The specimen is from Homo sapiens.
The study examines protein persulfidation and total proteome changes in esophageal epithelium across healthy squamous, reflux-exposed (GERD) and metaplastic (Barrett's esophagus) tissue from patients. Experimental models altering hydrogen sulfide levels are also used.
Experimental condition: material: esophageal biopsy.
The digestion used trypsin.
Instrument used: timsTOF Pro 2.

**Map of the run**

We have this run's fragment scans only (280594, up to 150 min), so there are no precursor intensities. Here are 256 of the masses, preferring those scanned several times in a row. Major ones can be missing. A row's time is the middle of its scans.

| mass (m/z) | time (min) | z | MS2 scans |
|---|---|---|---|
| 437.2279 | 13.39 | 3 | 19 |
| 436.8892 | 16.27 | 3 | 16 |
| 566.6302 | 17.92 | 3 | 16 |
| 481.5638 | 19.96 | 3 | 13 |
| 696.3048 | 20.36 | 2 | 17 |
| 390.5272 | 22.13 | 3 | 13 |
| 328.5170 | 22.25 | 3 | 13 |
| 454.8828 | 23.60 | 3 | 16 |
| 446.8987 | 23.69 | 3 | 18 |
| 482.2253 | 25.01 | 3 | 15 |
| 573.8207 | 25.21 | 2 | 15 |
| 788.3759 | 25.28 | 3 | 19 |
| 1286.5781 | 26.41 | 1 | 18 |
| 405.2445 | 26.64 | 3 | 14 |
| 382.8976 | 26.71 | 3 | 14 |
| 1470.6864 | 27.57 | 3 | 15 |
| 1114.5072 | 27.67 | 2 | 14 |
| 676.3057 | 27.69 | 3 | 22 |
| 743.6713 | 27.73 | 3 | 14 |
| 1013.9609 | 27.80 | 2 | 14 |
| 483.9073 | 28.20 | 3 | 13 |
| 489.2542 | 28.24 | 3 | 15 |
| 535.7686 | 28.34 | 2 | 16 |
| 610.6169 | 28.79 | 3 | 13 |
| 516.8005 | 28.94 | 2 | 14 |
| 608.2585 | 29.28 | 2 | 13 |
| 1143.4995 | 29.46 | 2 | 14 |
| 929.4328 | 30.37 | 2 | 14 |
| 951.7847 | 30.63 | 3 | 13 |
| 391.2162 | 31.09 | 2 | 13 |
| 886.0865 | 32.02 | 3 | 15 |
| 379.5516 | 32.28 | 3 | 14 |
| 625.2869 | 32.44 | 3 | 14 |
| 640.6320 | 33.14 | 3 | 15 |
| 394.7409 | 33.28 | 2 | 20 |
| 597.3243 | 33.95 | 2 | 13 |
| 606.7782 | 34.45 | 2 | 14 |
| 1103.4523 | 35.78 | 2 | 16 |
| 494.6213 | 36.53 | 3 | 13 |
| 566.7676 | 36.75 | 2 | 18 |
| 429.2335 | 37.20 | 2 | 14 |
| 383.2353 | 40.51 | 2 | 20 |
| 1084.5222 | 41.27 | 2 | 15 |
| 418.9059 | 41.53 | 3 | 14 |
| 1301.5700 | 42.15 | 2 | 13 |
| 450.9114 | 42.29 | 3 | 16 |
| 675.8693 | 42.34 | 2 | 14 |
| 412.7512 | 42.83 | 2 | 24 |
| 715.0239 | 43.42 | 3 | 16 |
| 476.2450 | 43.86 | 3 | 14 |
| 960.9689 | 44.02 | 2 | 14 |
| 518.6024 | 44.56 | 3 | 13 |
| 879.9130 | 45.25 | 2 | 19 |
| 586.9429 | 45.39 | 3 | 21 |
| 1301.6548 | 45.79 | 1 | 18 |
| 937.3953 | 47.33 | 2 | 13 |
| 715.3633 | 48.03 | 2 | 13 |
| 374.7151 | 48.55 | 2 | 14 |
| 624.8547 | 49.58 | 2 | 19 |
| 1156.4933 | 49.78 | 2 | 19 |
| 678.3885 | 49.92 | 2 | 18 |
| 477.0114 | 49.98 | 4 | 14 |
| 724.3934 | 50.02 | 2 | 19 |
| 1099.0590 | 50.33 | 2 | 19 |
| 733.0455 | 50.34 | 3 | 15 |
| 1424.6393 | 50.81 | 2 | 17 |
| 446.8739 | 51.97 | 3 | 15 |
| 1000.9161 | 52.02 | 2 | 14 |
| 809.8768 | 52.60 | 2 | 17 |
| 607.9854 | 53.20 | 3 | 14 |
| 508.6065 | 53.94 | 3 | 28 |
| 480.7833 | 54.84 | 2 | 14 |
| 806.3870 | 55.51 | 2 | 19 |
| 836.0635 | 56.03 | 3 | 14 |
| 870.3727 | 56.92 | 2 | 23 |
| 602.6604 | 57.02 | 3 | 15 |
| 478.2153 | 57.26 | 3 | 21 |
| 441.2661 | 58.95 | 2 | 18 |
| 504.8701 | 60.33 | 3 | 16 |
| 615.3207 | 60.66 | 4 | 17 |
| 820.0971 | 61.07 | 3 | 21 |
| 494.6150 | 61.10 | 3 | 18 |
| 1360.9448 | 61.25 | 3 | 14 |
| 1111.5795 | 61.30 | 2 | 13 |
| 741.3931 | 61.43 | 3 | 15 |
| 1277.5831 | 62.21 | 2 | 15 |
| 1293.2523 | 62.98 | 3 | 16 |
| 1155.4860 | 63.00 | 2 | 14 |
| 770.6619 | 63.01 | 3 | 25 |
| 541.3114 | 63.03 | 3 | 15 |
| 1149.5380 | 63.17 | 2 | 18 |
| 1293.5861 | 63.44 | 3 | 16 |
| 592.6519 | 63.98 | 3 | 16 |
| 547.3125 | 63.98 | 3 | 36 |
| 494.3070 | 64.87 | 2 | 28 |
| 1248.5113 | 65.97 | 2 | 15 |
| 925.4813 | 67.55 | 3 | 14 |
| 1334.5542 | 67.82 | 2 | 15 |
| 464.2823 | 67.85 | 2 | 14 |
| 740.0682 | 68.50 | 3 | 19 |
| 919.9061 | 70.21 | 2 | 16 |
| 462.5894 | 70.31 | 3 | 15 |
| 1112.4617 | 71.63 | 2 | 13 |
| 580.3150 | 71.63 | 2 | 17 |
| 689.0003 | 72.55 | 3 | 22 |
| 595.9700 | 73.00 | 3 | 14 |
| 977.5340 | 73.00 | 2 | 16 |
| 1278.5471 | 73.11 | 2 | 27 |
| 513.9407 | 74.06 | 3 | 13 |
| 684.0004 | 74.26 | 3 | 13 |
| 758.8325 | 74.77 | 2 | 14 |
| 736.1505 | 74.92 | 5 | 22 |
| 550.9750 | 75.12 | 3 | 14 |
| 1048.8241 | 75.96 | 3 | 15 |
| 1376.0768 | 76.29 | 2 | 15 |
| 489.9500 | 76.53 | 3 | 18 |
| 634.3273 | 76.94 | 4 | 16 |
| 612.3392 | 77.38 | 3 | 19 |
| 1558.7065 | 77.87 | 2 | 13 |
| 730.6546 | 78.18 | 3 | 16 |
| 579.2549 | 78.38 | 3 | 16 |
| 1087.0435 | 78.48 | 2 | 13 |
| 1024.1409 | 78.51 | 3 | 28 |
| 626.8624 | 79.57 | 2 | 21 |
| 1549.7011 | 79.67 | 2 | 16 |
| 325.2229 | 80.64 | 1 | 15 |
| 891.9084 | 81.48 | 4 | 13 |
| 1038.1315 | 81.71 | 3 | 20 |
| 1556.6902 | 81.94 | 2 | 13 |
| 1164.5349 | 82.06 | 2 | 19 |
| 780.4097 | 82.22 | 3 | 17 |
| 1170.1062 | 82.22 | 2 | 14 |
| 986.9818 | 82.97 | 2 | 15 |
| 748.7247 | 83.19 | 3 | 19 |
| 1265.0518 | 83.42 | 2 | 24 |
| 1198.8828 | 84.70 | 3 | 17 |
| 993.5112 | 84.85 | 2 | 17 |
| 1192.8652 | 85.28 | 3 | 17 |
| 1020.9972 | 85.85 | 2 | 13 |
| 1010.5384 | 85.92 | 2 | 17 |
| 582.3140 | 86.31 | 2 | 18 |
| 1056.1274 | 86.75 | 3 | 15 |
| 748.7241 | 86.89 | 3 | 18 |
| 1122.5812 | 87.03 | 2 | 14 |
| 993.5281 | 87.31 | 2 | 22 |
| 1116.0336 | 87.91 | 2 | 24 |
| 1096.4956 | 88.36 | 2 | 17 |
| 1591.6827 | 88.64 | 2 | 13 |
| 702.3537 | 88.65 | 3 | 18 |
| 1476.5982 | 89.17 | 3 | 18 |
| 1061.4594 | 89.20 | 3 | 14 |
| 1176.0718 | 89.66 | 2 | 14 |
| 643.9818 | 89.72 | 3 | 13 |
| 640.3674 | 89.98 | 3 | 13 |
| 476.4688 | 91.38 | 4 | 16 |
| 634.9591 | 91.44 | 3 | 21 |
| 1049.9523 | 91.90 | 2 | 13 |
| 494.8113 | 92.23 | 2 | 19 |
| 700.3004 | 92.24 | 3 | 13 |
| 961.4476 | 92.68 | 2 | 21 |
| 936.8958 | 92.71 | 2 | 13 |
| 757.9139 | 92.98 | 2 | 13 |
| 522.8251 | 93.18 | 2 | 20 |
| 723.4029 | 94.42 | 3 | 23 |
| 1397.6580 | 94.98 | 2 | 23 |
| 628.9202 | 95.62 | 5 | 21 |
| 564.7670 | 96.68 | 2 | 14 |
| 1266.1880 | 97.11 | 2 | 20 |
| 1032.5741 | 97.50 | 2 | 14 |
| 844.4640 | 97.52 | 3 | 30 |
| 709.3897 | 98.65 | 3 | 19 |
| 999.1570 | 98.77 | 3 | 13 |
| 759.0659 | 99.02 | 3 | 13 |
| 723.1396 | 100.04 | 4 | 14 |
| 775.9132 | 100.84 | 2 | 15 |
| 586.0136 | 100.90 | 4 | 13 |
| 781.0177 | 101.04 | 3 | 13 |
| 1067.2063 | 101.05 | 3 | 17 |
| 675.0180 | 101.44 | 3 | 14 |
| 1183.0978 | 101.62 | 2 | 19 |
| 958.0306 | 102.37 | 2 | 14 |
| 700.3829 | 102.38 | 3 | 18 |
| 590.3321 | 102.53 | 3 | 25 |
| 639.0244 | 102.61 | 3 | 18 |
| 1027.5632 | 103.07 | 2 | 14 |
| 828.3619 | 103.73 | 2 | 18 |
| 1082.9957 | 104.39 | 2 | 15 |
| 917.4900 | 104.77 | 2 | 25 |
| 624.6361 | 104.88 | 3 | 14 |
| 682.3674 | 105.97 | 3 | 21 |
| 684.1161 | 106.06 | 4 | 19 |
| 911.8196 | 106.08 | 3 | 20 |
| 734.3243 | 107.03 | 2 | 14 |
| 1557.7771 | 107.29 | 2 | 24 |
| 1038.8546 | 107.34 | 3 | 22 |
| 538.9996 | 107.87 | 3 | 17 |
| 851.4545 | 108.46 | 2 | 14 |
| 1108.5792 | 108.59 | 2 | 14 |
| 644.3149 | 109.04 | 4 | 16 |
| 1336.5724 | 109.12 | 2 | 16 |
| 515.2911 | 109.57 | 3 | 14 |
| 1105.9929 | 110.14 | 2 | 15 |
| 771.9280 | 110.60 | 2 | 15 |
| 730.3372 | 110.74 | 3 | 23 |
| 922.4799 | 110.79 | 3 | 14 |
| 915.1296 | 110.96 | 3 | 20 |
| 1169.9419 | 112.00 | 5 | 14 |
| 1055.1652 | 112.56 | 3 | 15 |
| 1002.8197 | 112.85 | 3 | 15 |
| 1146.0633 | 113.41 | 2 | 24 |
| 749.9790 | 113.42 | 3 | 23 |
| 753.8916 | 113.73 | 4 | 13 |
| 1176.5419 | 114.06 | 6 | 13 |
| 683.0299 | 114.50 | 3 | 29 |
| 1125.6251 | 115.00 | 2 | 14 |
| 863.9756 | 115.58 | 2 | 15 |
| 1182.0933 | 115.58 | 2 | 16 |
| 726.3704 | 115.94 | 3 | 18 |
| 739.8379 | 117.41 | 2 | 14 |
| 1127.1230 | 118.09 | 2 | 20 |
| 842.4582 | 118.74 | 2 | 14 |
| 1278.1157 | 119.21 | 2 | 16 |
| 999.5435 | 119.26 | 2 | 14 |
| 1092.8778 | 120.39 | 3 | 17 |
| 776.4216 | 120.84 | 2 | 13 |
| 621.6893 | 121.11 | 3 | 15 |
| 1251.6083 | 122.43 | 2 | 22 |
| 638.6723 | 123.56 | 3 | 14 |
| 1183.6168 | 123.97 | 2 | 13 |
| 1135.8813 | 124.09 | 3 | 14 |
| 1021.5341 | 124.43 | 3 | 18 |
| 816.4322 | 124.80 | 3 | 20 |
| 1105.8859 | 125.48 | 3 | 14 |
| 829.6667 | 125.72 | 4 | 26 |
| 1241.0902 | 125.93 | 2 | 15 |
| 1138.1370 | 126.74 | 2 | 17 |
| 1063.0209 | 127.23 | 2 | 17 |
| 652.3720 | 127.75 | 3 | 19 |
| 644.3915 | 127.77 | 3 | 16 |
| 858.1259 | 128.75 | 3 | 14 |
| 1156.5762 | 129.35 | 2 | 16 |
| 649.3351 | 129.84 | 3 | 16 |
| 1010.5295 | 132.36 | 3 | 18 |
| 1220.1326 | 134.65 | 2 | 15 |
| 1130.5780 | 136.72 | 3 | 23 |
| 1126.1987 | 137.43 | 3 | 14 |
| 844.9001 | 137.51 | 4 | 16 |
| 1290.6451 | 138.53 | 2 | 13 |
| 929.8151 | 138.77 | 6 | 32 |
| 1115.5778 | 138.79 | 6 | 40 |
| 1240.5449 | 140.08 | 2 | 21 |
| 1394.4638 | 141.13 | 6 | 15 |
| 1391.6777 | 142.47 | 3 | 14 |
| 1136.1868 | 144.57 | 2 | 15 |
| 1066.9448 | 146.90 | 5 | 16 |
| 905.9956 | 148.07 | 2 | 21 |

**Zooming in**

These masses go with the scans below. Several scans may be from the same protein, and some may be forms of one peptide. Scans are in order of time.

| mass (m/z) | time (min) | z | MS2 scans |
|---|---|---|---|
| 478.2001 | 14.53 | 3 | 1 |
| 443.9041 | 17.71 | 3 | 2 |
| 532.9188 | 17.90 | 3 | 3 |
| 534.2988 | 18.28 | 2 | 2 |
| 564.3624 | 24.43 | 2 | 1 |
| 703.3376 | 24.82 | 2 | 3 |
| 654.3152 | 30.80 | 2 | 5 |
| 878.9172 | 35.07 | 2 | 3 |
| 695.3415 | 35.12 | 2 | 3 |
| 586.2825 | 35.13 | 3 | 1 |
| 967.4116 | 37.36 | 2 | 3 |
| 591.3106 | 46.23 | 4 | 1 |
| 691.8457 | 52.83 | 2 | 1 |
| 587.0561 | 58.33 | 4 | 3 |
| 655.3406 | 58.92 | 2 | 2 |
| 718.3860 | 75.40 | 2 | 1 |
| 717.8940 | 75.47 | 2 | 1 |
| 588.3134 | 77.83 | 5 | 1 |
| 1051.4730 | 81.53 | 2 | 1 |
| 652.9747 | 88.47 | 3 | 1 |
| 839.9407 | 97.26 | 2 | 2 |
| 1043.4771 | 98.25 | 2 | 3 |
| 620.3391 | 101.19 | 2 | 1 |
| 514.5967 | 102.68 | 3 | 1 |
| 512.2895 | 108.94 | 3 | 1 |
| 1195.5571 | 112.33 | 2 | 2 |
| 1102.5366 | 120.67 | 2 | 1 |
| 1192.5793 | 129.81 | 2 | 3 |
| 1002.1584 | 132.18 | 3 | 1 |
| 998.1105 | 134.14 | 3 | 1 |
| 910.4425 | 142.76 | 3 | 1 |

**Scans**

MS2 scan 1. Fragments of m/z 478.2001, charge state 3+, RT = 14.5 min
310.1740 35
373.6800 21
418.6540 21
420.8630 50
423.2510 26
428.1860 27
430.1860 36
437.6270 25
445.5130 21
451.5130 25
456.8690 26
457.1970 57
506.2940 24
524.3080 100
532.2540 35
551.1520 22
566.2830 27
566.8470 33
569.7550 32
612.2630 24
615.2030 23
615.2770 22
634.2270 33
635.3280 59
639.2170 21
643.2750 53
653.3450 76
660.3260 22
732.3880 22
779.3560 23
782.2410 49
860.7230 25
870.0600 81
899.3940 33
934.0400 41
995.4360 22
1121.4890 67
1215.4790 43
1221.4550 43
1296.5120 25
Possible sequences:
1) MM[Dioxidation]HSNM[Oxidation]ETLYK, 20%
2) M[Dioxidation]MHSNM[Oxidation]ETLYK, 15%
3) none of these, 65%
Same sequence; the site is what is uncertain.
From: Protein diaphanous homolog 1 (DIAPH1, O60610), if the peptide is right
Peak assignments (top candidate): y4 at 524.31, y5 at 653.35, y9-NH3 at 1121.49, y5-H2O at 635.33, y2 at 310.17, y9 2+ at 569.76, p-CH4SO 3+ at 456.87, y4-H2O at 506.29, b5-H2O at 615.20

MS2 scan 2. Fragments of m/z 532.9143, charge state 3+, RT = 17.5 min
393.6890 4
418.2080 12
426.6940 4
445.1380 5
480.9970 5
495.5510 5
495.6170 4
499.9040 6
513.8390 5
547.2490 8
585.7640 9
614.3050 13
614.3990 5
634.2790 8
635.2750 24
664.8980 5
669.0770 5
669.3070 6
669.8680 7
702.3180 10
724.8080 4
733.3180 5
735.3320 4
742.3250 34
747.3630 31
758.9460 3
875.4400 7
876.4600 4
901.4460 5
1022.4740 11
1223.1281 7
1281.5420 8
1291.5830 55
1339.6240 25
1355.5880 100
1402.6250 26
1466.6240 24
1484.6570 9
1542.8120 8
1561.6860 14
Possible sequences:
1) LQGEM[Oxidation]M[Oxidation]KLSEENR, 99%
From: Vesicle-associated membrane protein-associated protein A (VAPA, Q9P0L0)
Peak assignments: y11 at 1355.59, y12 2+ at 742.33, y6 at 747.36, y12-NH3 at 1466.62, y3 at 418.21, y8 at 1022.47, y10-NH3 at 1281.54, y4 at 547.25, y5 at 634.28, y11-H2O 2+ at 669.31, y12-H2O 2+ at 733.32

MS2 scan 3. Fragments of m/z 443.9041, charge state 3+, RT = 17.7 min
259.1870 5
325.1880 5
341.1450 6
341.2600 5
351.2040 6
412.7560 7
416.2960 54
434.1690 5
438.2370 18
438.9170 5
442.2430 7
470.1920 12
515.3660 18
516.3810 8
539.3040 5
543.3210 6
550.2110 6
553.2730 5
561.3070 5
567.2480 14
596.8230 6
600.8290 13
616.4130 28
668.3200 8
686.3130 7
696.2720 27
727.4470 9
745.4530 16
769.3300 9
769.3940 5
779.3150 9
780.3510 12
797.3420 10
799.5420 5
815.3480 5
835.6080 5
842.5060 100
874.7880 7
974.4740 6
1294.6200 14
Possible sequences:
1) EDDKPETVIKR, 99%
From: GTP:AMP phosphotransferase AK3, mitochondrial (AK3, Q9UIJ7)
Peak assignments: y7 at 842.51, y3 at 416.30, y5 at 616.41, b6-H2O at 696.27, y4 at 515.37, y6 at 745.45, y10 2+ at 600.83, b4-H2O at 470.19, y6-H2O at 727.45, y7-H2O 2+ at 412.76, y9 2+ at 543.32, b7 at 815.35

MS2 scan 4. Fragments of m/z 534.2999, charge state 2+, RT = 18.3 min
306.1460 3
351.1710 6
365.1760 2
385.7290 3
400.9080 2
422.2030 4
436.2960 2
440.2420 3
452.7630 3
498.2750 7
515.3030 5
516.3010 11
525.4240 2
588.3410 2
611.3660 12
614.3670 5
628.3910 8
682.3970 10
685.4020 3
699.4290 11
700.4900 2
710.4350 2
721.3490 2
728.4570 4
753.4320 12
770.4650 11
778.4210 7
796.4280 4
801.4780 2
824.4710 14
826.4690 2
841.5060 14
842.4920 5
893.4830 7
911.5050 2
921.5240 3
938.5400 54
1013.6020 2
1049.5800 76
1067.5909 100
Possible sequences:
1) EPAAAISRPR, 99%
From: Drebrin-like protein (DBNL, Q9UJU6)
Peak assignments: p at 1067.59, y9 at 938.54, y8-NH3 at 824.47, y8 at 841.51, y5-NH3 at 611.37, y7-NH3 at 753.43, y7 at 770.47, y6 at 699.43, y6-NH3 at 682.40, y5 at 628.39, b9 at 893.48, y4-NH3 at 498.28, b8-H2O at 778.42, b4-H2O at 351.17, y4 at 515.30, b8 at 796.43, b5-H2O at 422.20, y9-NH3 at 921.52, y7 2+ at 385.73

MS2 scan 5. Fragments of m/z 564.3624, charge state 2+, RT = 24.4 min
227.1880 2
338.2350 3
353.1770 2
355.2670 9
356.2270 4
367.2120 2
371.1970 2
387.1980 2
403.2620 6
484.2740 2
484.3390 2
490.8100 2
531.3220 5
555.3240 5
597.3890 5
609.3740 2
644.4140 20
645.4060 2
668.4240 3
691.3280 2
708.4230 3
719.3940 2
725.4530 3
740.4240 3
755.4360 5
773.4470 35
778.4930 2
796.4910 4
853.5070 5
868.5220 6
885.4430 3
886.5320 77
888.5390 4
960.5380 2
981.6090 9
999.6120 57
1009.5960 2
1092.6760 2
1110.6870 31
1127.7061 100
Possible sequences:
1) KLIELQAGKK, 99%
From: Glucosidase 2 subunit beta (PRKCSH, P14314)
Peak assignments: p at 1127.71, y8 at 886.53, y9 at 999.61, y7 at 773.45, y6 at 644.41, b3 at 355.27, b9 at 981.61, y4 at 403.26, y8-H2O at 868.52, b8 at 853.51, y7-H2O at 755.44, y5 at 531.32, b5 at 597.39, b7 at 796.49, b6 at 725.45, b6-NH3 at 708.42, int(IELQ) at 484.27, b7-H2O at 778.49

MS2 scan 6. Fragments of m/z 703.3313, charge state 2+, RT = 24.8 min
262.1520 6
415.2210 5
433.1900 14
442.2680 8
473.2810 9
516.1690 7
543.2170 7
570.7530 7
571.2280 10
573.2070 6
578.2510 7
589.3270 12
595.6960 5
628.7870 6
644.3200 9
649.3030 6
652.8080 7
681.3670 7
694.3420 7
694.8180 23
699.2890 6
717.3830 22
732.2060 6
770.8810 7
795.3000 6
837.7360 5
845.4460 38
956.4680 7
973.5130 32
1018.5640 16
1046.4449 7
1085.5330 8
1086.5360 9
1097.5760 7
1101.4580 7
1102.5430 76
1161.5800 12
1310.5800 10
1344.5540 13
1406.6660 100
Possible sequences:
1) TW[Oxidation]EQQQEVVSR, 90%
From: Drebrin-like protein (DBNL, Q9UJU6)
Peak assignments: y9 at 1102.54, y7 at 845.45, y8 at 973.51, p-NH3 2+ at 694.82, y6 at 717.38, y5 at 589.33, y9-NH3 M+1 at 1086.54, y9-NH3 at 1085.53, y4-H2O at 442.27, y10 2+ at 652.81, b4-H2O at 543.22, y8-NH3 at 956.47, p-H2O 2+ at 694.34, y2 at 262.15

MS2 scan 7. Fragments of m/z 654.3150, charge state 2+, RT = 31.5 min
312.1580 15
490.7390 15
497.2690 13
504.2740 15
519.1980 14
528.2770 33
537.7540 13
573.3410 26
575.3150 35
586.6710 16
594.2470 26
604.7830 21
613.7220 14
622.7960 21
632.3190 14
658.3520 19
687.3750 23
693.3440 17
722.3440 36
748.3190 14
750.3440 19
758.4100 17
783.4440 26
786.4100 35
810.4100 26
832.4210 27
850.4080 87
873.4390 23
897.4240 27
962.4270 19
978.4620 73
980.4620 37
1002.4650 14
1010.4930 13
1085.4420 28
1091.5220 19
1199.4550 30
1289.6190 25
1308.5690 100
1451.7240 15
Possible sequences:
1) ESLQQM[Oxidation]AEVTR, 99%
From: Glucosidase 2 subunit beta (PRKCSH, P14314)
Peak assignments: y7 at 850.41, y8 at 978.46, y6 at 722.34, y7-CH4SO at 786.41, y5 at 575.32, y6-CH4SO at 658.35, y4 at 504.27, b3-H2O at 312.16, y9-NH3 2+ at 537.75

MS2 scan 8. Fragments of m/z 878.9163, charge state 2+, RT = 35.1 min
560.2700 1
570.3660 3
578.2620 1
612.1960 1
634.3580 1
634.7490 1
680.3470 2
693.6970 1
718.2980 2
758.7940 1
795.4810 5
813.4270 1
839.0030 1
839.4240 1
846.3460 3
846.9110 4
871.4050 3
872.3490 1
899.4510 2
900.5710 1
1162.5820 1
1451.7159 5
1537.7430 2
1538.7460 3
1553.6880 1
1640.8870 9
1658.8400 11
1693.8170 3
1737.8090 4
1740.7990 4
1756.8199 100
Possible sequences:
1) AM[Oxidation]STTSISS[Phospho]PQPGKLR, 70%
2) AM[Oxidation]STTSIS[Phospho]SPQPGKLR, 10%
3) none of these, 20%
Same sequence; the site is what is uncertain.
From: Drebrin-like protein (DBNL, Q9UJU6), if the peptide is right
Peak assignments (top candidate): p at 1756.82, y7 at 795.48, y13 at 1451.72, p-CH4SO 2+ at 846.91, y14 at 1538.75, y5 at 570.37, y10 at 1162.58

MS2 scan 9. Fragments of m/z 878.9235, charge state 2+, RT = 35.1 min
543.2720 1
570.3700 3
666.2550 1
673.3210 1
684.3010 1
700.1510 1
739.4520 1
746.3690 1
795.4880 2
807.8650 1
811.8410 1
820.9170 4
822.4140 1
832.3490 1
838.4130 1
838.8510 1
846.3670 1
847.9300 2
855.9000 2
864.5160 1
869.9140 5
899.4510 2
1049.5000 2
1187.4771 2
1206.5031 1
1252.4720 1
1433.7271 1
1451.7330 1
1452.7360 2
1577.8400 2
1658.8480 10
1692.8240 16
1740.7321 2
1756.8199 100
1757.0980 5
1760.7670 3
Possible sequences:
1) AM[Oxidation]STTSISS[Phospho]PQPGKLR, 55%
2) AM[Oxidation]STTSIS[Phospho]SPQPGKLR, 5%
3) none of these, 40%
Same sequence; the site is what is uncertain.
From: Drebrin-like protein (DBNL, Q9UJU6), if the peptide is right
Peak assignments (top candidate): p-H2O 2+ at 869.91, y5 at 570.37, b11 at 1187.48, y13 M+1 at 1452.74, y9 at 1049.50, y7 at 795.49, y13 at 1451.73, y8-H3PO4 at 864.52, y13-H2O at 1433.73

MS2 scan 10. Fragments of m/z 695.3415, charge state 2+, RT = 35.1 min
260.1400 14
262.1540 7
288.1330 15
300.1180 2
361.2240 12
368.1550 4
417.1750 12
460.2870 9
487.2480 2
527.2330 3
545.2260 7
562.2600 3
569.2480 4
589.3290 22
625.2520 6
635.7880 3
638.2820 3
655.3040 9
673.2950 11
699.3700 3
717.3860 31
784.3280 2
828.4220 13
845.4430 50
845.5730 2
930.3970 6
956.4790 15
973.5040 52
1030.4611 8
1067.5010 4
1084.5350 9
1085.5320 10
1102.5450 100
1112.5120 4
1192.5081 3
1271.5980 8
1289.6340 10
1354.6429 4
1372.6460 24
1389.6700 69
Relative to scan 6, this peptide measures about 15.98 Da lighter. Recurring here: scan 6's y2, y5, y6, y7, y8 and y9.
Possible sequences:
1) TWEQQQEVVSR, 99%
From: Drebrin-like protein (DBNL, Q9UJU6)
Peak assignments: y9 at 1102.55, p at 1389.67, y8 at 973.50, y7 at 845.44, y6 at 717.39, y5 at 589.33, b2 at 288.13, y8-NH3 at 956.48, a2 at 260.14, y7-NH3 at 828.42, y3 at 361.22, b3 at 417.18, b5 at 673.30, y9-NH3 at 1085.53, y9-H2O at 1084.54, y4 at 460.29, y10-NH3 at 1271.60, y2 at 262.15, b4 at 545.23, b7 at 930.40, y6-H2O at 699.37, b6-NH3 at 784.33, y8 2+ at 487.25

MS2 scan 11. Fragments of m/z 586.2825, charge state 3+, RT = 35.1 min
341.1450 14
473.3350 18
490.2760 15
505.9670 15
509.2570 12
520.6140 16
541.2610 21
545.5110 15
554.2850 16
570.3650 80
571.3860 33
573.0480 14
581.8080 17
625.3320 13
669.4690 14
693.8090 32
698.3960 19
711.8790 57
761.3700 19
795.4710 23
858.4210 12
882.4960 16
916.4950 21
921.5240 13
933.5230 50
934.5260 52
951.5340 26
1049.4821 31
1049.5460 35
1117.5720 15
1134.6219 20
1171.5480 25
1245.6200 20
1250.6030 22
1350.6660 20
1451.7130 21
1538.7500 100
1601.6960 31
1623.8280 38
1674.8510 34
Possible sequences:
1) AM[Oxidation]STTSIS[Phospho]SPQPGKLR, 30%
2) AM[Oxidation]STTSISS[Phospho]PQPGKLR, 15%
3) none of these, 55%
Same sequence; the site is what is uncertain.
From: Drebrin-like protein (DBNL, Q9UJU6), if the peptide is right
Peak assignments (top candidate): y14 at 1538.75, y5 at 570.37, y9-H3PO4 at 951.53, y7 at 795.47, y13 at 1451.71, y12 at 1350.67, y14-NH3 2+ at 761.37, y10 2+ at 581.81, y8 at 882.50

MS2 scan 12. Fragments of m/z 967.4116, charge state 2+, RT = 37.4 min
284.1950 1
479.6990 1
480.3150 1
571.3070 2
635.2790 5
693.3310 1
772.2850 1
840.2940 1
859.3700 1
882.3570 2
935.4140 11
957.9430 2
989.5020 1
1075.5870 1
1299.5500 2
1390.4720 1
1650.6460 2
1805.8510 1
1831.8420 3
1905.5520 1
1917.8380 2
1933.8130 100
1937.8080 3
Possible sequences:
1) GIIIM[Oxidation]GEDDDSHPSEM[Oxidation]R, 90%
From: PITH domain-containing protein 1 (PITHD1, Q9GZP4)
Peak assignments: p at 1933.81, p-CH4SO 2+ at 935.41, y5 at 635.28, y15 2+ at 882.36, b12 at 1299.55, y14 at 1650.65, b3 at 284.20, b5-CH4SO at 480.32, y7 at 859.37

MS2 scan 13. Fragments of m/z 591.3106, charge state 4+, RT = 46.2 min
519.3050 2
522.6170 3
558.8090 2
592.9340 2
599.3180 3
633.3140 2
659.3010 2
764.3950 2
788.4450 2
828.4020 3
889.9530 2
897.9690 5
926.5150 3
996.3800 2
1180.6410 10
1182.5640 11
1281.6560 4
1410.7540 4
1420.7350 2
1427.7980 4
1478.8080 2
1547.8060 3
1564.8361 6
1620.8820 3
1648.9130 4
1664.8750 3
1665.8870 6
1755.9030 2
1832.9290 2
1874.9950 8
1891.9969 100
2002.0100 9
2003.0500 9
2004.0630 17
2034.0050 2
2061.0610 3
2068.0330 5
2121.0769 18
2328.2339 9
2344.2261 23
Possible sequences:
1) QLTQPETHFGREPAAAISRPR, 90%
From: Drebrin-like protein (DBNL, Q9UJU6)
Peak assignments: y17 at 1892.00, y19 at 2121.08, y18-NH3 M+1 at 2004.06, y18-H2O at 2002.01, y18-NH3 at 2003.05, y17-NH3 at 1875.00, y14 at 1564.84, y15 at 1665.89, y16 2+ at 897.97, y13-NH3 at 1410.75, y13 at 1427.80, y14-NH3 at 1547.81

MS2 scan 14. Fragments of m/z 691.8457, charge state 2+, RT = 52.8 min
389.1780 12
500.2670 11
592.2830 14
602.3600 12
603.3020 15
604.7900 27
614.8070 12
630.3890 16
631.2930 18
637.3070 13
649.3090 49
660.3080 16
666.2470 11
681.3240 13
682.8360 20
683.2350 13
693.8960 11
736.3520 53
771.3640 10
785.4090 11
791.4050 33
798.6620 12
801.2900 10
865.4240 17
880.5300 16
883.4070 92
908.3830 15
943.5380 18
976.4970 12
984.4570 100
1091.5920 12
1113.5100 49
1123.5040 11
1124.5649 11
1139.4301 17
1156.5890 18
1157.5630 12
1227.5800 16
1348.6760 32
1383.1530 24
Possible sequences:
1) GVLETFSGTETNK, 99%
From: GTP:AMP phosphotransferase AK3, mitochondrial (AK3, Q9UIJ7)
Peak assignments: y9 at 984.46, y8 at 883.41, y7 at 736.35, y6 at 649.31, y10 at 1113.51, b8 at 791.41, y11-H2O 2+ at 604.79, p-H2O 2+ at 682.84, y6-H2O at 631.29, y5 at 592.28, b5 at 500.27

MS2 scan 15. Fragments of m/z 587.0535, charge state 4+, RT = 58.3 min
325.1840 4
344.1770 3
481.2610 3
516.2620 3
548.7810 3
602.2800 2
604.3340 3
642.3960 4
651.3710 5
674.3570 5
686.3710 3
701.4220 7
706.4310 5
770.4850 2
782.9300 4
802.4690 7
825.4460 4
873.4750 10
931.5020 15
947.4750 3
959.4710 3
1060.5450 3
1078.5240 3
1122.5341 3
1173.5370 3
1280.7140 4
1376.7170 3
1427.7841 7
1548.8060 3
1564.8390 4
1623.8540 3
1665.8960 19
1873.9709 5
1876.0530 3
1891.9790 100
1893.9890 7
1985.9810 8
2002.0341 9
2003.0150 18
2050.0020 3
Against scan 13, the neutral mass is about 17.03 Da lighter. The peaks in common include scan 13's y13, y14, y15 and y17.
Possible sequences:
1) [Gln->pyro-Glu]-QLTQPETHFGREPAAAISRPR, 90%
From: Drebrin-like protein (DBNL, Q9UJU6)
Peak assignments: y17 at 1891.98, y15 at 1665.90, y18-NH3 at 2003.02, y18-H2O at 2002.03, y13 at 1427.78, y17-H2O at 1873.97, y12 at 1280.71, y14 2+ at 782.93, y14 at 1564.84, b18 2+ at 959.47, b10 at 1122.53

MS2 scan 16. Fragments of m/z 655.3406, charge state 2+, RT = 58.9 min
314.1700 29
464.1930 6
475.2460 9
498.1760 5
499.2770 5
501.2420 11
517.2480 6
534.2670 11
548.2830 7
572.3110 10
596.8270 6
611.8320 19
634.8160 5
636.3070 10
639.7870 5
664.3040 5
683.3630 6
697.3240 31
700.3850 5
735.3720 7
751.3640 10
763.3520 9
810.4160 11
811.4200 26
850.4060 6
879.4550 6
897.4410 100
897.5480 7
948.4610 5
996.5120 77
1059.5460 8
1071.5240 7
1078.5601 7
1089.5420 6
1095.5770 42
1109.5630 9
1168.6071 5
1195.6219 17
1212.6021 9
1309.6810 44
Possible sequences:
1) DVVVSLYHYSK, 99%
From: Sulfotransferase 2B1 (SULT2B1, O00204)
Peak assignments: y7 at 897.44, y8 at 996.51, p at 1309.68, y9 at 1095.58, y5 at 697.32, b3 at 314.17, y6 at 810.42, y4 at 534.27, int(SLYH) at 501.24, y9-NH3 at 1078.56, y4-NH3 at 517.25, int(YHY) at 464.19

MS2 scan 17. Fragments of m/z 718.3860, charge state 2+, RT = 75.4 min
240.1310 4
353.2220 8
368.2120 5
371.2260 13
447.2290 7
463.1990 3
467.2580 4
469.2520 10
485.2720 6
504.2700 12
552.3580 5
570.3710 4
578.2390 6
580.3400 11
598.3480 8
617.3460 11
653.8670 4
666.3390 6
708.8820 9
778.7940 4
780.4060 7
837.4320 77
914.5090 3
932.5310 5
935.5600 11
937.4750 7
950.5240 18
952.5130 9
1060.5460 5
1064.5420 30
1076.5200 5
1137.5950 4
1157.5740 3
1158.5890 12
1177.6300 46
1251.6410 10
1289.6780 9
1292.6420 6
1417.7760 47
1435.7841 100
Possible sequences:
1) EKLNIGYIEDLK via the M+1 peak, 90%
From: Plasminogen activator inhibitor 2 (SERPINB2, P05120)
Peak assignments: y7 at 837.43, y10 at 1177.63, y9 at 1064.54, y8 at 950.52, b3 at 371.23, b10-NH3 at 1158.59, y4 at 504.27, b5-H2O at 580.34, y5 at 617.35, p-H2O 2+ at 708.88, b3-H2O at 353.22, b5 at 598.35, y6 at 780.41, b4 at 485.27, b9 at 1060.55, b4-H2O at 467.26, b2-H2O at 240.13, b10-H2O at 1157.57, b8-NH3 at 914.51

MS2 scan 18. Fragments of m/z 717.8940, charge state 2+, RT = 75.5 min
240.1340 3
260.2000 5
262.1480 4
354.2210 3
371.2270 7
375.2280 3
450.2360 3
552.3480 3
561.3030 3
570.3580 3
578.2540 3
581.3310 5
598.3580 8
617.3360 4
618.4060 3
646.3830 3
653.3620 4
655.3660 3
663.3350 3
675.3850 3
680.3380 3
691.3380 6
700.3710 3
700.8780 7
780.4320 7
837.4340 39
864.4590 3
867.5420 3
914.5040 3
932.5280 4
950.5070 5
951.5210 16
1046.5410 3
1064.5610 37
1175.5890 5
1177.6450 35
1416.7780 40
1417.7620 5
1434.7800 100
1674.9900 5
Possible sequences:
1) EKLNIGYIEDLK, 99%
From: Plasminogen activator inhibitor 2 (SERPINB2, P05120)
Peak assignments: p at 1434.78, y7 at 837.43, y9 at 1064.56, y10 at 1177.65, b5 at 598.36, b3 at 371.23, b10 at 1175.59, y2 at 260.20, b5-NH3 at 581.33, y8 at 950.51, y11 2+ at 653.36, y9-H2O at 1046.54, a5 at 570.36, y3 at 375.23, b2-H2O at 240.13, b6 at 655.37, b8-NH3 at 914.50

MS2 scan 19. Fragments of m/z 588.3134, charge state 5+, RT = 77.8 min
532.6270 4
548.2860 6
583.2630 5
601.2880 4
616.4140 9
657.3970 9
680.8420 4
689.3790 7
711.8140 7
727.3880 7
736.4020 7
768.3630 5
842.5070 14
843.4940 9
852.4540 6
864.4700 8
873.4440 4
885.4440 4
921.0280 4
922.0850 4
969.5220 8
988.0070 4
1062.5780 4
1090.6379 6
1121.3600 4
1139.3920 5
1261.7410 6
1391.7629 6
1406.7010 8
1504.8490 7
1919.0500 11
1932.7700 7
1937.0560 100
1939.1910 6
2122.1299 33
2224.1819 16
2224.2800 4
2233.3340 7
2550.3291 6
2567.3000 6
Possible sequences:
1) TVGIDDLTGEPLIQREDDKPETVIKR, 90%
From: GTP:AMP phosphotransferase AK3, mitochondrial (AK3, Q9UIJ7)
Peak assignments: y16 at 1937.06, y19 at 2224.18, y7 at 842.51, y16-H2O at 1919.05, y5 at 616.41, y17 3+ at 689.38, y22 at 2567.30, y22-NH3 at 2550.33, b6-H2O at 583.26, b6 at 601.29

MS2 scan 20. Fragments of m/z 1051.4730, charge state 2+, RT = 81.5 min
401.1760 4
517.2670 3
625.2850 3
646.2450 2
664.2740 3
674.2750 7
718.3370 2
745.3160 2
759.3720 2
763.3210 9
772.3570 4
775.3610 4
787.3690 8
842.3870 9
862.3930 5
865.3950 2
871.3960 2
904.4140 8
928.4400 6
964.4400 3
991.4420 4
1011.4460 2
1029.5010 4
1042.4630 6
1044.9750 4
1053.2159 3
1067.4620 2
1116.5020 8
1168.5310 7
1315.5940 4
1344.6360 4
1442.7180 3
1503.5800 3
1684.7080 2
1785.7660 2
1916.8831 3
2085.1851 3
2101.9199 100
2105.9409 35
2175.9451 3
Possible sequences:
1) SPTDW[Oxidation]ALFTYEGNSNDIR, 35%
2) none of these, 65%
From: Drebrin-like protein (DBNL, Q9UJU6), if the peptide is right
Peak assignments: y14-H2O 2+ at 842.39, b7 at 787.37, y8 at 904.41, y10 at 1168.53, b6 at 674.28, p-H2O 2+ at 1042.46, y11 at 1315.59, y7 at 775.36, y4 at 517.27, y6 at 718.34, y9 at 1067.46

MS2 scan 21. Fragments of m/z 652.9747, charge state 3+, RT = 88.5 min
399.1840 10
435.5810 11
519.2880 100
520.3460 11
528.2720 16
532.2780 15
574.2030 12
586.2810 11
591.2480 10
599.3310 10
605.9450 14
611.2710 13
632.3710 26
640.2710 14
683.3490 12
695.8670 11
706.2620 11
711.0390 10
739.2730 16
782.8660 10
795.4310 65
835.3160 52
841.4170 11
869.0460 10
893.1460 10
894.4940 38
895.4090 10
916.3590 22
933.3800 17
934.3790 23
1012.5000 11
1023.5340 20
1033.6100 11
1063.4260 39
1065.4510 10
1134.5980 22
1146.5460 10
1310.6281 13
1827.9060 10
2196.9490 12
Possible sequences:
1) DKM[Oxidation]AEDEVEVYIPQFK, 99%
From: Plasminogen activator inhibitor 2 (SERPINB2, P05120)
Peak assignments: y4 at 519.29, y6 at 795.43, b7 at 835.32, b9 at 1063.43, y7 at 894.49, y5 at 632.37, b8 at 934.38, b8-H2O at 916.36, y8 at 1023.53, b5-NH3 at 574.20, b6 at 706.26, b5 at 591.25

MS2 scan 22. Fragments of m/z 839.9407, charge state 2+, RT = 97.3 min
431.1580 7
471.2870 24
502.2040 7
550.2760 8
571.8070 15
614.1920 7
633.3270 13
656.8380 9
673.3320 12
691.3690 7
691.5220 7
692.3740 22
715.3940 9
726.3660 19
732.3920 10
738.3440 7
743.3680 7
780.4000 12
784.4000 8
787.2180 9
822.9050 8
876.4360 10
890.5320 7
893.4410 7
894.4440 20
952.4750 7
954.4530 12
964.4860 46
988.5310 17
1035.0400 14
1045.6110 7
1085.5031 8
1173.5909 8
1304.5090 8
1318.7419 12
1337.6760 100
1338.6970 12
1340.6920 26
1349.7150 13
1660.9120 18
Possible sequences:
1) IVEPYIAW[Oxidation]GYPNLK, 40%
2) none of these, 60%
From: Large ribosomal subunit protein uL30 (RPL7, P18124), if the peptide is right
Peak assignments: y11 at 1337.68, y8 at 964.49, y4 at 471.29, b6 at 715.39, y6 at 691.37, y7 at 893.44

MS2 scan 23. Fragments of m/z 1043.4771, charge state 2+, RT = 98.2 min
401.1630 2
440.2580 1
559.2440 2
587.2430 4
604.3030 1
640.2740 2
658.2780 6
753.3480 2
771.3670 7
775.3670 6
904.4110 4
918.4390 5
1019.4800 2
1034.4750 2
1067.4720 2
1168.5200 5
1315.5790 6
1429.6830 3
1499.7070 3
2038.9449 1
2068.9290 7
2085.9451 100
Possible sequences:
1) SPTDWALFTYEGNSNDIR, 99%
From: Drebrin-like protein (DBNL, Q9UJU6)
Peak assignments: p at 2085.95, b7 at 771.37, y11 at 1315.58, b6 at 658.28, y7 at 775.37, b8 at 918.44, y10 at 1168.52, y8 at 904.41, b5 at 587.24, y13 at 1499.71, p-H2O 2+ at 1034.48, y9 at 1067.47, b9 at 1019.48, b7-H2O at 753.35, b4 at 401.16, b6-H2O at 640.27, y5 at 604.30

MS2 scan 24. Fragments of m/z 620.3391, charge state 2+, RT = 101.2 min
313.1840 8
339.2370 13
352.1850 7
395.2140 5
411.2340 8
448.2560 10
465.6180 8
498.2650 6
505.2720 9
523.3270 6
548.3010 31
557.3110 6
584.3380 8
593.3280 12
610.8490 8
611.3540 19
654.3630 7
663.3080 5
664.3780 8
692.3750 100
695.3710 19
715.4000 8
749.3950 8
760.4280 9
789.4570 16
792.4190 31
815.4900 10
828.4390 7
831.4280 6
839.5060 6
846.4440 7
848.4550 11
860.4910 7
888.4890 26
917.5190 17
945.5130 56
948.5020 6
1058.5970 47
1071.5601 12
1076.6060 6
Possible sequences:
1) YKGVPFPVGLY, 99%
From: Sulfotransferase 2B1 (SULT2B1, O00204)
Peak assignments: b6 at 692.38, b9 at 945.51, b10 at 1058.60, y7 at 792.42, y5 at 548.30, b8 at 888.49, y6 at 695.37, int(PFPVGL) at 611.35, a9 at 917.52, b4 at 448.26, a6 at 664.38, y3 at 352.19, a8 at 860.49, int(PFPVG) at 498.27, y9 at 948.50, y10 at 1076.61, b7 2+ at 395.21

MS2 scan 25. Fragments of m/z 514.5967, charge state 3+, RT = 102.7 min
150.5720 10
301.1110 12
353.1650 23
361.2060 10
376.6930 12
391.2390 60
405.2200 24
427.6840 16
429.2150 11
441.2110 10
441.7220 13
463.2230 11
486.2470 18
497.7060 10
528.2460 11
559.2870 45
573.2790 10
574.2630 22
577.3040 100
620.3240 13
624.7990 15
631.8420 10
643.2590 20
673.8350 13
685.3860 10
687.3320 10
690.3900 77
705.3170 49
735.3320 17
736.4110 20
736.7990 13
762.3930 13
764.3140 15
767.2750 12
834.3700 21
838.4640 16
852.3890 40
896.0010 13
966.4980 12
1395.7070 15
Possible sequences:
1) FKEANN[Deamidated]FLWPFK, 75%
2) FKEAN[Deamidated]NFLWPFK, 25%
Same sequence; the site is what is uncertain.
From: Large ribosomal subunit protein uL30 (RPL7, P18124)
Peak assignments (top candidate): y4 at 577.30, y5 at 690.39, y3 at 391.24, b6 at 705.32, b7 at 852.39, b3 at 405.22, b6 2+ at 353.17, b7-H2O at 834.37, b10 2+ at 624.80, int(ANN[Deamidated]) at 301.11

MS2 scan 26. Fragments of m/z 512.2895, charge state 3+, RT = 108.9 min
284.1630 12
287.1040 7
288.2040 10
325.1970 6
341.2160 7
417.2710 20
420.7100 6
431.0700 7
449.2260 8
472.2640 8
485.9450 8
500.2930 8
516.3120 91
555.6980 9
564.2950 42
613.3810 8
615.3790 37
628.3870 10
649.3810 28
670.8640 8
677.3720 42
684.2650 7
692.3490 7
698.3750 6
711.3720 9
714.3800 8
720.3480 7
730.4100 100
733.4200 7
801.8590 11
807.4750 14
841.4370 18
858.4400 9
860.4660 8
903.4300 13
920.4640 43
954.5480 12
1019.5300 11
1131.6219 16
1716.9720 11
Possible sequences:
1) IRFM[Oxidation]LQDVLDLR, 85%
2) IRFM[Oxidation]LQDVIDLR, 5%
The I/L forms fit the peaks equally well.
From: Eukaryotic translation initiation factor 4 gamma 1 (EIF4G1, Q04637) (or a close relative)
Peak assignments (top candidate): y6 at 730.41, y4 at 516.31, b7 at 920.46, b5 at 677.37, b4 at 564.30, y5 at 615.38, a5 at 649.38, y7-NH3 at 841.44, b7-NH3 at 903.43, b8 at 1019.53, y2 at 288.20, y11 2+ at 711.37, b5-CH4SO at 613.38, b4-CH4SO at 500.29

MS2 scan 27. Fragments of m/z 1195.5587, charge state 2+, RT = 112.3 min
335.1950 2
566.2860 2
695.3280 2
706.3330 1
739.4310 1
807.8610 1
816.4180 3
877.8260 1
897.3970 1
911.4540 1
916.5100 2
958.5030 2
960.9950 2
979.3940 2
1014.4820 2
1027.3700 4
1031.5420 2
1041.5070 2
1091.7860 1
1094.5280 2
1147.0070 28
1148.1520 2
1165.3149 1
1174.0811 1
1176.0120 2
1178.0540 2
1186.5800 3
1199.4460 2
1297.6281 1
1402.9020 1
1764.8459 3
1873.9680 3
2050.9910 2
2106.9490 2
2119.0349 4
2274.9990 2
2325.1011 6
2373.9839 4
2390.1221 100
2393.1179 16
Possible sequences:
1) LKAEDFIVDVINM[Oxidation]DYGM[Oxidation]QEK, 60%
2) none of these, 40%
From: Deoxynucleoside triphosphate triphosphohydrolase SAMHD1 (SAMHD1, Q9Y3Z3), if the peptide is right
Peak assignments: p at 2390.12, p-H2O 2+ at 1186.58, b15-H2O at 1764.85, b18-CH4SO at 2050.99, b8 at 916.51, b9 at 1031.54, b16-H2O 2+ at 911.45

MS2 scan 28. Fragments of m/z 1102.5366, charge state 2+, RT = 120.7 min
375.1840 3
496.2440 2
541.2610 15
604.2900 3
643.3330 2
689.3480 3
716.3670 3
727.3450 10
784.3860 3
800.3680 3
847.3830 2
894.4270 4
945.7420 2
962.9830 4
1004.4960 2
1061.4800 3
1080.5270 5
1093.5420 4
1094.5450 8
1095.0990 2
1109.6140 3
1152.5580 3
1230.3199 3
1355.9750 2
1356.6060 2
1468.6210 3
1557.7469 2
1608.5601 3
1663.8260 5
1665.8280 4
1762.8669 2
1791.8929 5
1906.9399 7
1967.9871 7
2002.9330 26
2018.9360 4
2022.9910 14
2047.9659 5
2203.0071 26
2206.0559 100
Possible sequences:
1) GVLETFSGTETNKIWPYVY, 80%
2) none of these, 20%
From: GTP:AMP phosphotransferase AK3, mitochondrial (AK3, Q9UIJ7), if the peptide is right
Peak assignments: y4 at 541.26, b18 at 2022.99, y5 at 727.35, b17-NH3 at 1906.94, b15 at 1663.83, y17 at 2047.97, p-H2O 2+ at 1093.54, y15-H2O 2+ at 894.43, b7-H2O at 716.37, y13 at 1557.75

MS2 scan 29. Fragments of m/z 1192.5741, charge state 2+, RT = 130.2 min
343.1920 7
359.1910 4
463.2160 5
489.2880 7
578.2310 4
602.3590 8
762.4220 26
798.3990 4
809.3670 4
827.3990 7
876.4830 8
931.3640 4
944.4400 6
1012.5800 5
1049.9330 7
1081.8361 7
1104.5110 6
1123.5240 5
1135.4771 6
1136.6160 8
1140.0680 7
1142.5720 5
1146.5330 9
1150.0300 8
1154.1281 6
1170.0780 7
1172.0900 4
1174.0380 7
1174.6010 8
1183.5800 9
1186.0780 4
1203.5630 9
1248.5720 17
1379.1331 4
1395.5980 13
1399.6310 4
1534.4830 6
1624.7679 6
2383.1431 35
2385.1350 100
Possible sequences:
1) FVESDADEELLFNIPFTGNVK, 60%
2) none of these, 40%
From: PITH domain-containing protein 1 (PITHD1, Q9GZP4), if the peptide is right
Peak assignments: y7 at 762.42, b11 at 1248.57, p-H2O 2+ at 1183.58, y10 at 1136.62, y3-NH3 at 343.19, b10 at 1135.48, b4 at 463.22

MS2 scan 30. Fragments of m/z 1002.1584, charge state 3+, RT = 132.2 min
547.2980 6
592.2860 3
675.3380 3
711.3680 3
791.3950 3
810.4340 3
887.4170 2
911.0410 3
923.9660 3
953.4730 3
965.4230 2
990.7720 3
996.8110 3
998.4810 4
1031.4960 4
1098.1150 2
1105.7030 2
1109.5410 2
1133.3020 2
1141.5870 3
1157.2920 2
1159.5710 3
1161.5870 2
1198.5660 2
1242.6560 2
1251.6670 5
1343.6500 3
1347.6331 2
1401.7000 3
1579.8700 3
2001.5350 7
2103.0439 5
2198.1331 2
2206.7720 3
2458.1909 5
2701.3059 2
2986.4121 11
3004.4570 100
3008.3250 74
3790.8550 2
Possible sequences:
1) M[Oxidation]KGKDNFLFITYEELQQDLQGSVER, 90%
From: Sulfotransferase 2B1 (SULT2B1, O00204)
Peak assignments: p at 3004.46, b20 at 2458.19, y9 at 1031.50, y12 at 1401.70, y6 at 675.34, y10 at 1159.57, b23 at 2701.31

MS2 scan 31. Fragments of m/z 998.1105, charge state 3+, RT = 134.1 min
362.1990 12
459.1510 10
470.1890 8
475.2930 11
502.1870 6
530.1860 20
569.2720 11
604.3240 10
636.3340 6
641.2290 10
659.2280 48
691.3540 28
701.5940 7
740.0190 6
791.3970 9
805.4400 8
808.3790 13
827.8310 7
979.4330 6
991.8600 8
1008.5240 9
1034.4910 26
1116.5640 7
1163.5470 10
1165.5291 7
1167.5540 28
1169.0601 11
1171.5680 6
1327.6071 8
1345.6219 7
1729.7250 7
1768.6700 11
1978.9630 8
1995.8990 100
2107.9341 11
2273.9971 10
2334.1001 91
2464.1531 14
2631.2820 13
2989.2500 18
Possible sequences:
1) [Acetyl]-M[Oxidation]DGPAEPQIPGLWDTYEDDISEISQK, 90%
From: Sulfotransferase 2B1 (SULT2B1, O00204)
Peak assignments: y17 at 1995.90, y20 at 2334.10, b6 at 659.23, y6 at 691.35, y20 2+ at 1167.55, y9 at 1034.49, b5 at 530.19, y3 at 362.20, y4 at 475.29, b6-H2O at 641.23, y10 at 1163.55, y5 at 604.32, b4 at 459.15, int(PAEPQI) at 636.33

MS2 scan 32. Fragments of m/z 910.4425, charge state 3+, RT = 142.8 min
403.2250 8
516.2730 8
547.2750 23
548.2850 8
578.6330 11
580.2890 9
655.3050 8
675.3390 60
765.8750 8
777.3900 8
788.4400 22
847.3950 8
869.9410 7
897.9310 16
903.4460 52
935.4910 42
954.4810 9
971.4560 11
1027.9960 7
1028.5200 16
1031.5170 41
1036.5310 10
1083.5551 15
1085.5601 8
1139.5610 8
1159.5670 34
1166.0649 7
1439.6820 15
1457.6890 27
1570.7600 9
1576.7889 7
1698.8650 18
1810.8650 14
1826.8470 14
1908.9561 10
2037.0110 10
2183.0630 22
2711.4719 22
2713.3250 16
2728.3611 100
Compared with scan 30, the neutral mass is about 275.15 Da lighter. The peaks in common include that scan's y9 and y10. Moved by the same mass: that scan's b20 to 2183.06 (b18 here).
Possible sequences:
1) GKDNFLFITYEELQQDLQGSVER, 99%
From: Sulfotransferase 2B1 (SULT2B1, O00204)
Peak assignments: b6 at 675.34, y8 at 903.45, b8 at 935.49, y9 at 1031.52, y10 at 1159.57, b12 at 1457.69, y5 at 547.28, b18 at 2183.06, y7 at 788.44, b14 at 1698.87, y15 2+ at 897.93, b12-H2O at 1439.68, b16 2+ at 971.46, b17-H2O at 2037.01, b9 at 1036.53, y16 2+ at 954.48, b13 at 1570.76, y10 2+ at 580.29, y3 at 403.23, y14 2+ at 847.40, b13-NH3 2+ at 777.39, y13 2+ at 765.88, b17 2+ at 1028.00

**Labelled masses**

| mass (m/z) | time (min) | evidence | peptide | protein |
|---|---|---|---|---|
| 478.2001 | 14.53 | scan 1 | MM[Dioxidation]HSNM[Oxidation]ETLYK (only a guess) | DIAPH1, if the peptide is right |
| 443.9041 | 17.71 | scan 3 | EDDKPETVIKR | AK3 |
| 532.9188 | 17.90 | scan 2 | LQGEM[Oxidation]M[Oxidation]KLSEENR | VAPA |
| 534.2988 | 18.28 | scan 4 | EPAAAISRPR | DBNL |
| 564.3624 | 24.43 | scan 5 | KLIELQAGKK | PRKCSH |
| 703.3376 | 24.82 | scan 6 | TW[Oxidation]EQQQEVVSR | DBNL |
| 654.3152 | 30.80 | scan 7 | ESLQQM[Oxidation]AEVTR | PRKCSH |
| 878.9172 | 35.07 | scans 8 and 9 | AM[Oxidation]STTSISS[Phospho]PQPGKLR (uncertain) | DBNL, if the peptide is right |
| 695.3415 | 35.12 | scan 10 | TWEQQQEVVSR | DBNL |
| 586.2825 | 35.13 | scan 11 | AM[Oxidation]STTSIS[Phospho]SPQPGKLR (only a guess) | DBNL, if the peptide is right |
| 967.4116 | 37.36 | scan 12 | GIIIM[Oxidation]GEDDDSHPSEM[Oxidation]R | PITHD1 |
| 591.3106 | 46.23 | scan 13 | QLTQPETHFGREPAAAISRPR | DBNL |
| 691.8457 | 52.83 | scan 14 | GVLETFSGTETNK | AK3 |
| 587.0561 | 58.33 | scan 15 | [Gln->pyro-Glu]-QLTQPETHFGREPAAAISRPR | DBNL |
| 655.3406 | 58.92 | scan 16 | DVVVSLYHYSK | SULT2B1 |
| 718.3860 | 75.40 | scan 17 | EKLNIGYIEDLK via the M+1 peak | SERPINB2 |
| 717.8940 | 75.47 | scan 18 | EKLNIGYIEDLK | SERPINB2 |
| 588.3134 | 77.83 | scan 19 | TVGIDDLTGEPLIQREDDKPETVIKR | AK3 |
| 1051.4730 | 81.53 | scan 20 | SPTDW[Oxidation]ALFTYEGNSNDIR (only a guess) | DBNL, if the peptide is right |
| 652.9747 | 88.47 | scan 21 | DKM[Oxidation]AEDEVEVYIPQFK | SERPINB2 |
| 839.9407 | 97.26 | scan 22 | IVEPYIAW[Oxidation]GYPNLK (only a guess) | RPL7, if the peptide is right |
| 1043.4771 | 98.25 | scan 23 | SPTDWALFTYEGNSNDIR | DBNL |
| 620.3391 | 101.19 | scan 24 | YKGVPFPVGLY | SULT2B1 |
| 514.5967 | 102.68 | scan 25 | FKEANN[Deamidated]FLWPFK (site uncertain) | RPL7 |
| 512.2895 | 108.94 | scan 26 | IRFM[Oxidation]LQDVLDLR | EIF4G1 (or a close relative) |
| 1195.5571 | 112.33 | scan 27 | LKAEDFIVDVINM[Oxidation]DYGM[Oxidation]QEK (uncertain) | SAMHD1, if the peptide is right |
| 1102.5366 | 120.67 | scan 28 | GVLETFSGTETNKIWPYVY (uncertain) | AK3, if the peptide is right |
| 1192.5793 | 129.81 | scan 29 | FVESDADEELLFNIPFTGNVK (uncertain) | PITHD1, if the peptide is right |
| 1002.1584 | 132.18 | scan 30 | M[Oxidation]KGKDNFLFITYEELQQDLQGSVER | SULT2B1 |
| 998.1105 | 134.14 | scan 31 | [Acetyl]-M[Oxidation]DGPAEPQIPGLWDTYEDDISEISQK | SULT2B1 |
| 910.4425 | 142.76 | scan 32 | GKDNFLFITYEELQQDLQGSVER | SULT2B1 |

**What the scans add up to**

- Scans 3, 14 and 19: 3 peptides of GTP:AMP phosphotransferase AK3, mitochondrial (AK3, Q9UIJ7). These scans cover residues 147-172 and 191-203 of its 227 residues. Scan 28 may belong here too.
- Scans 4, 6, 10, 13, 15 and 23: 4 peptides of Drebrin-like protein (DBNL, Q9UJU6). These scans cover residues 24-41, 236-246 and 289-309 of its 430 residues. Scans 8, 9, 11 and 20 may belong here too.
- Scans 5 and 7: 2 peptides of Glucosidase 2 subunit beta (PRKCSH, P14314). These scans cover residues 125-135 and 158-167 of its 528 residues.
- Scans 16, 24, 30, 31 and 32: 5 peptides of Sulfotransferase 2B1 (SULT2B1, O00204). These scans cover residues 1-26, 34-44, 151-161 and 199-223 of its 365 residues.
- Scans 17, 18 and 21: 2 peptides of Plasminogen activator inhibitor 2 (SERPINB2, P05120). These scans cover residues 239-250 and 298-313 of its 415 residues.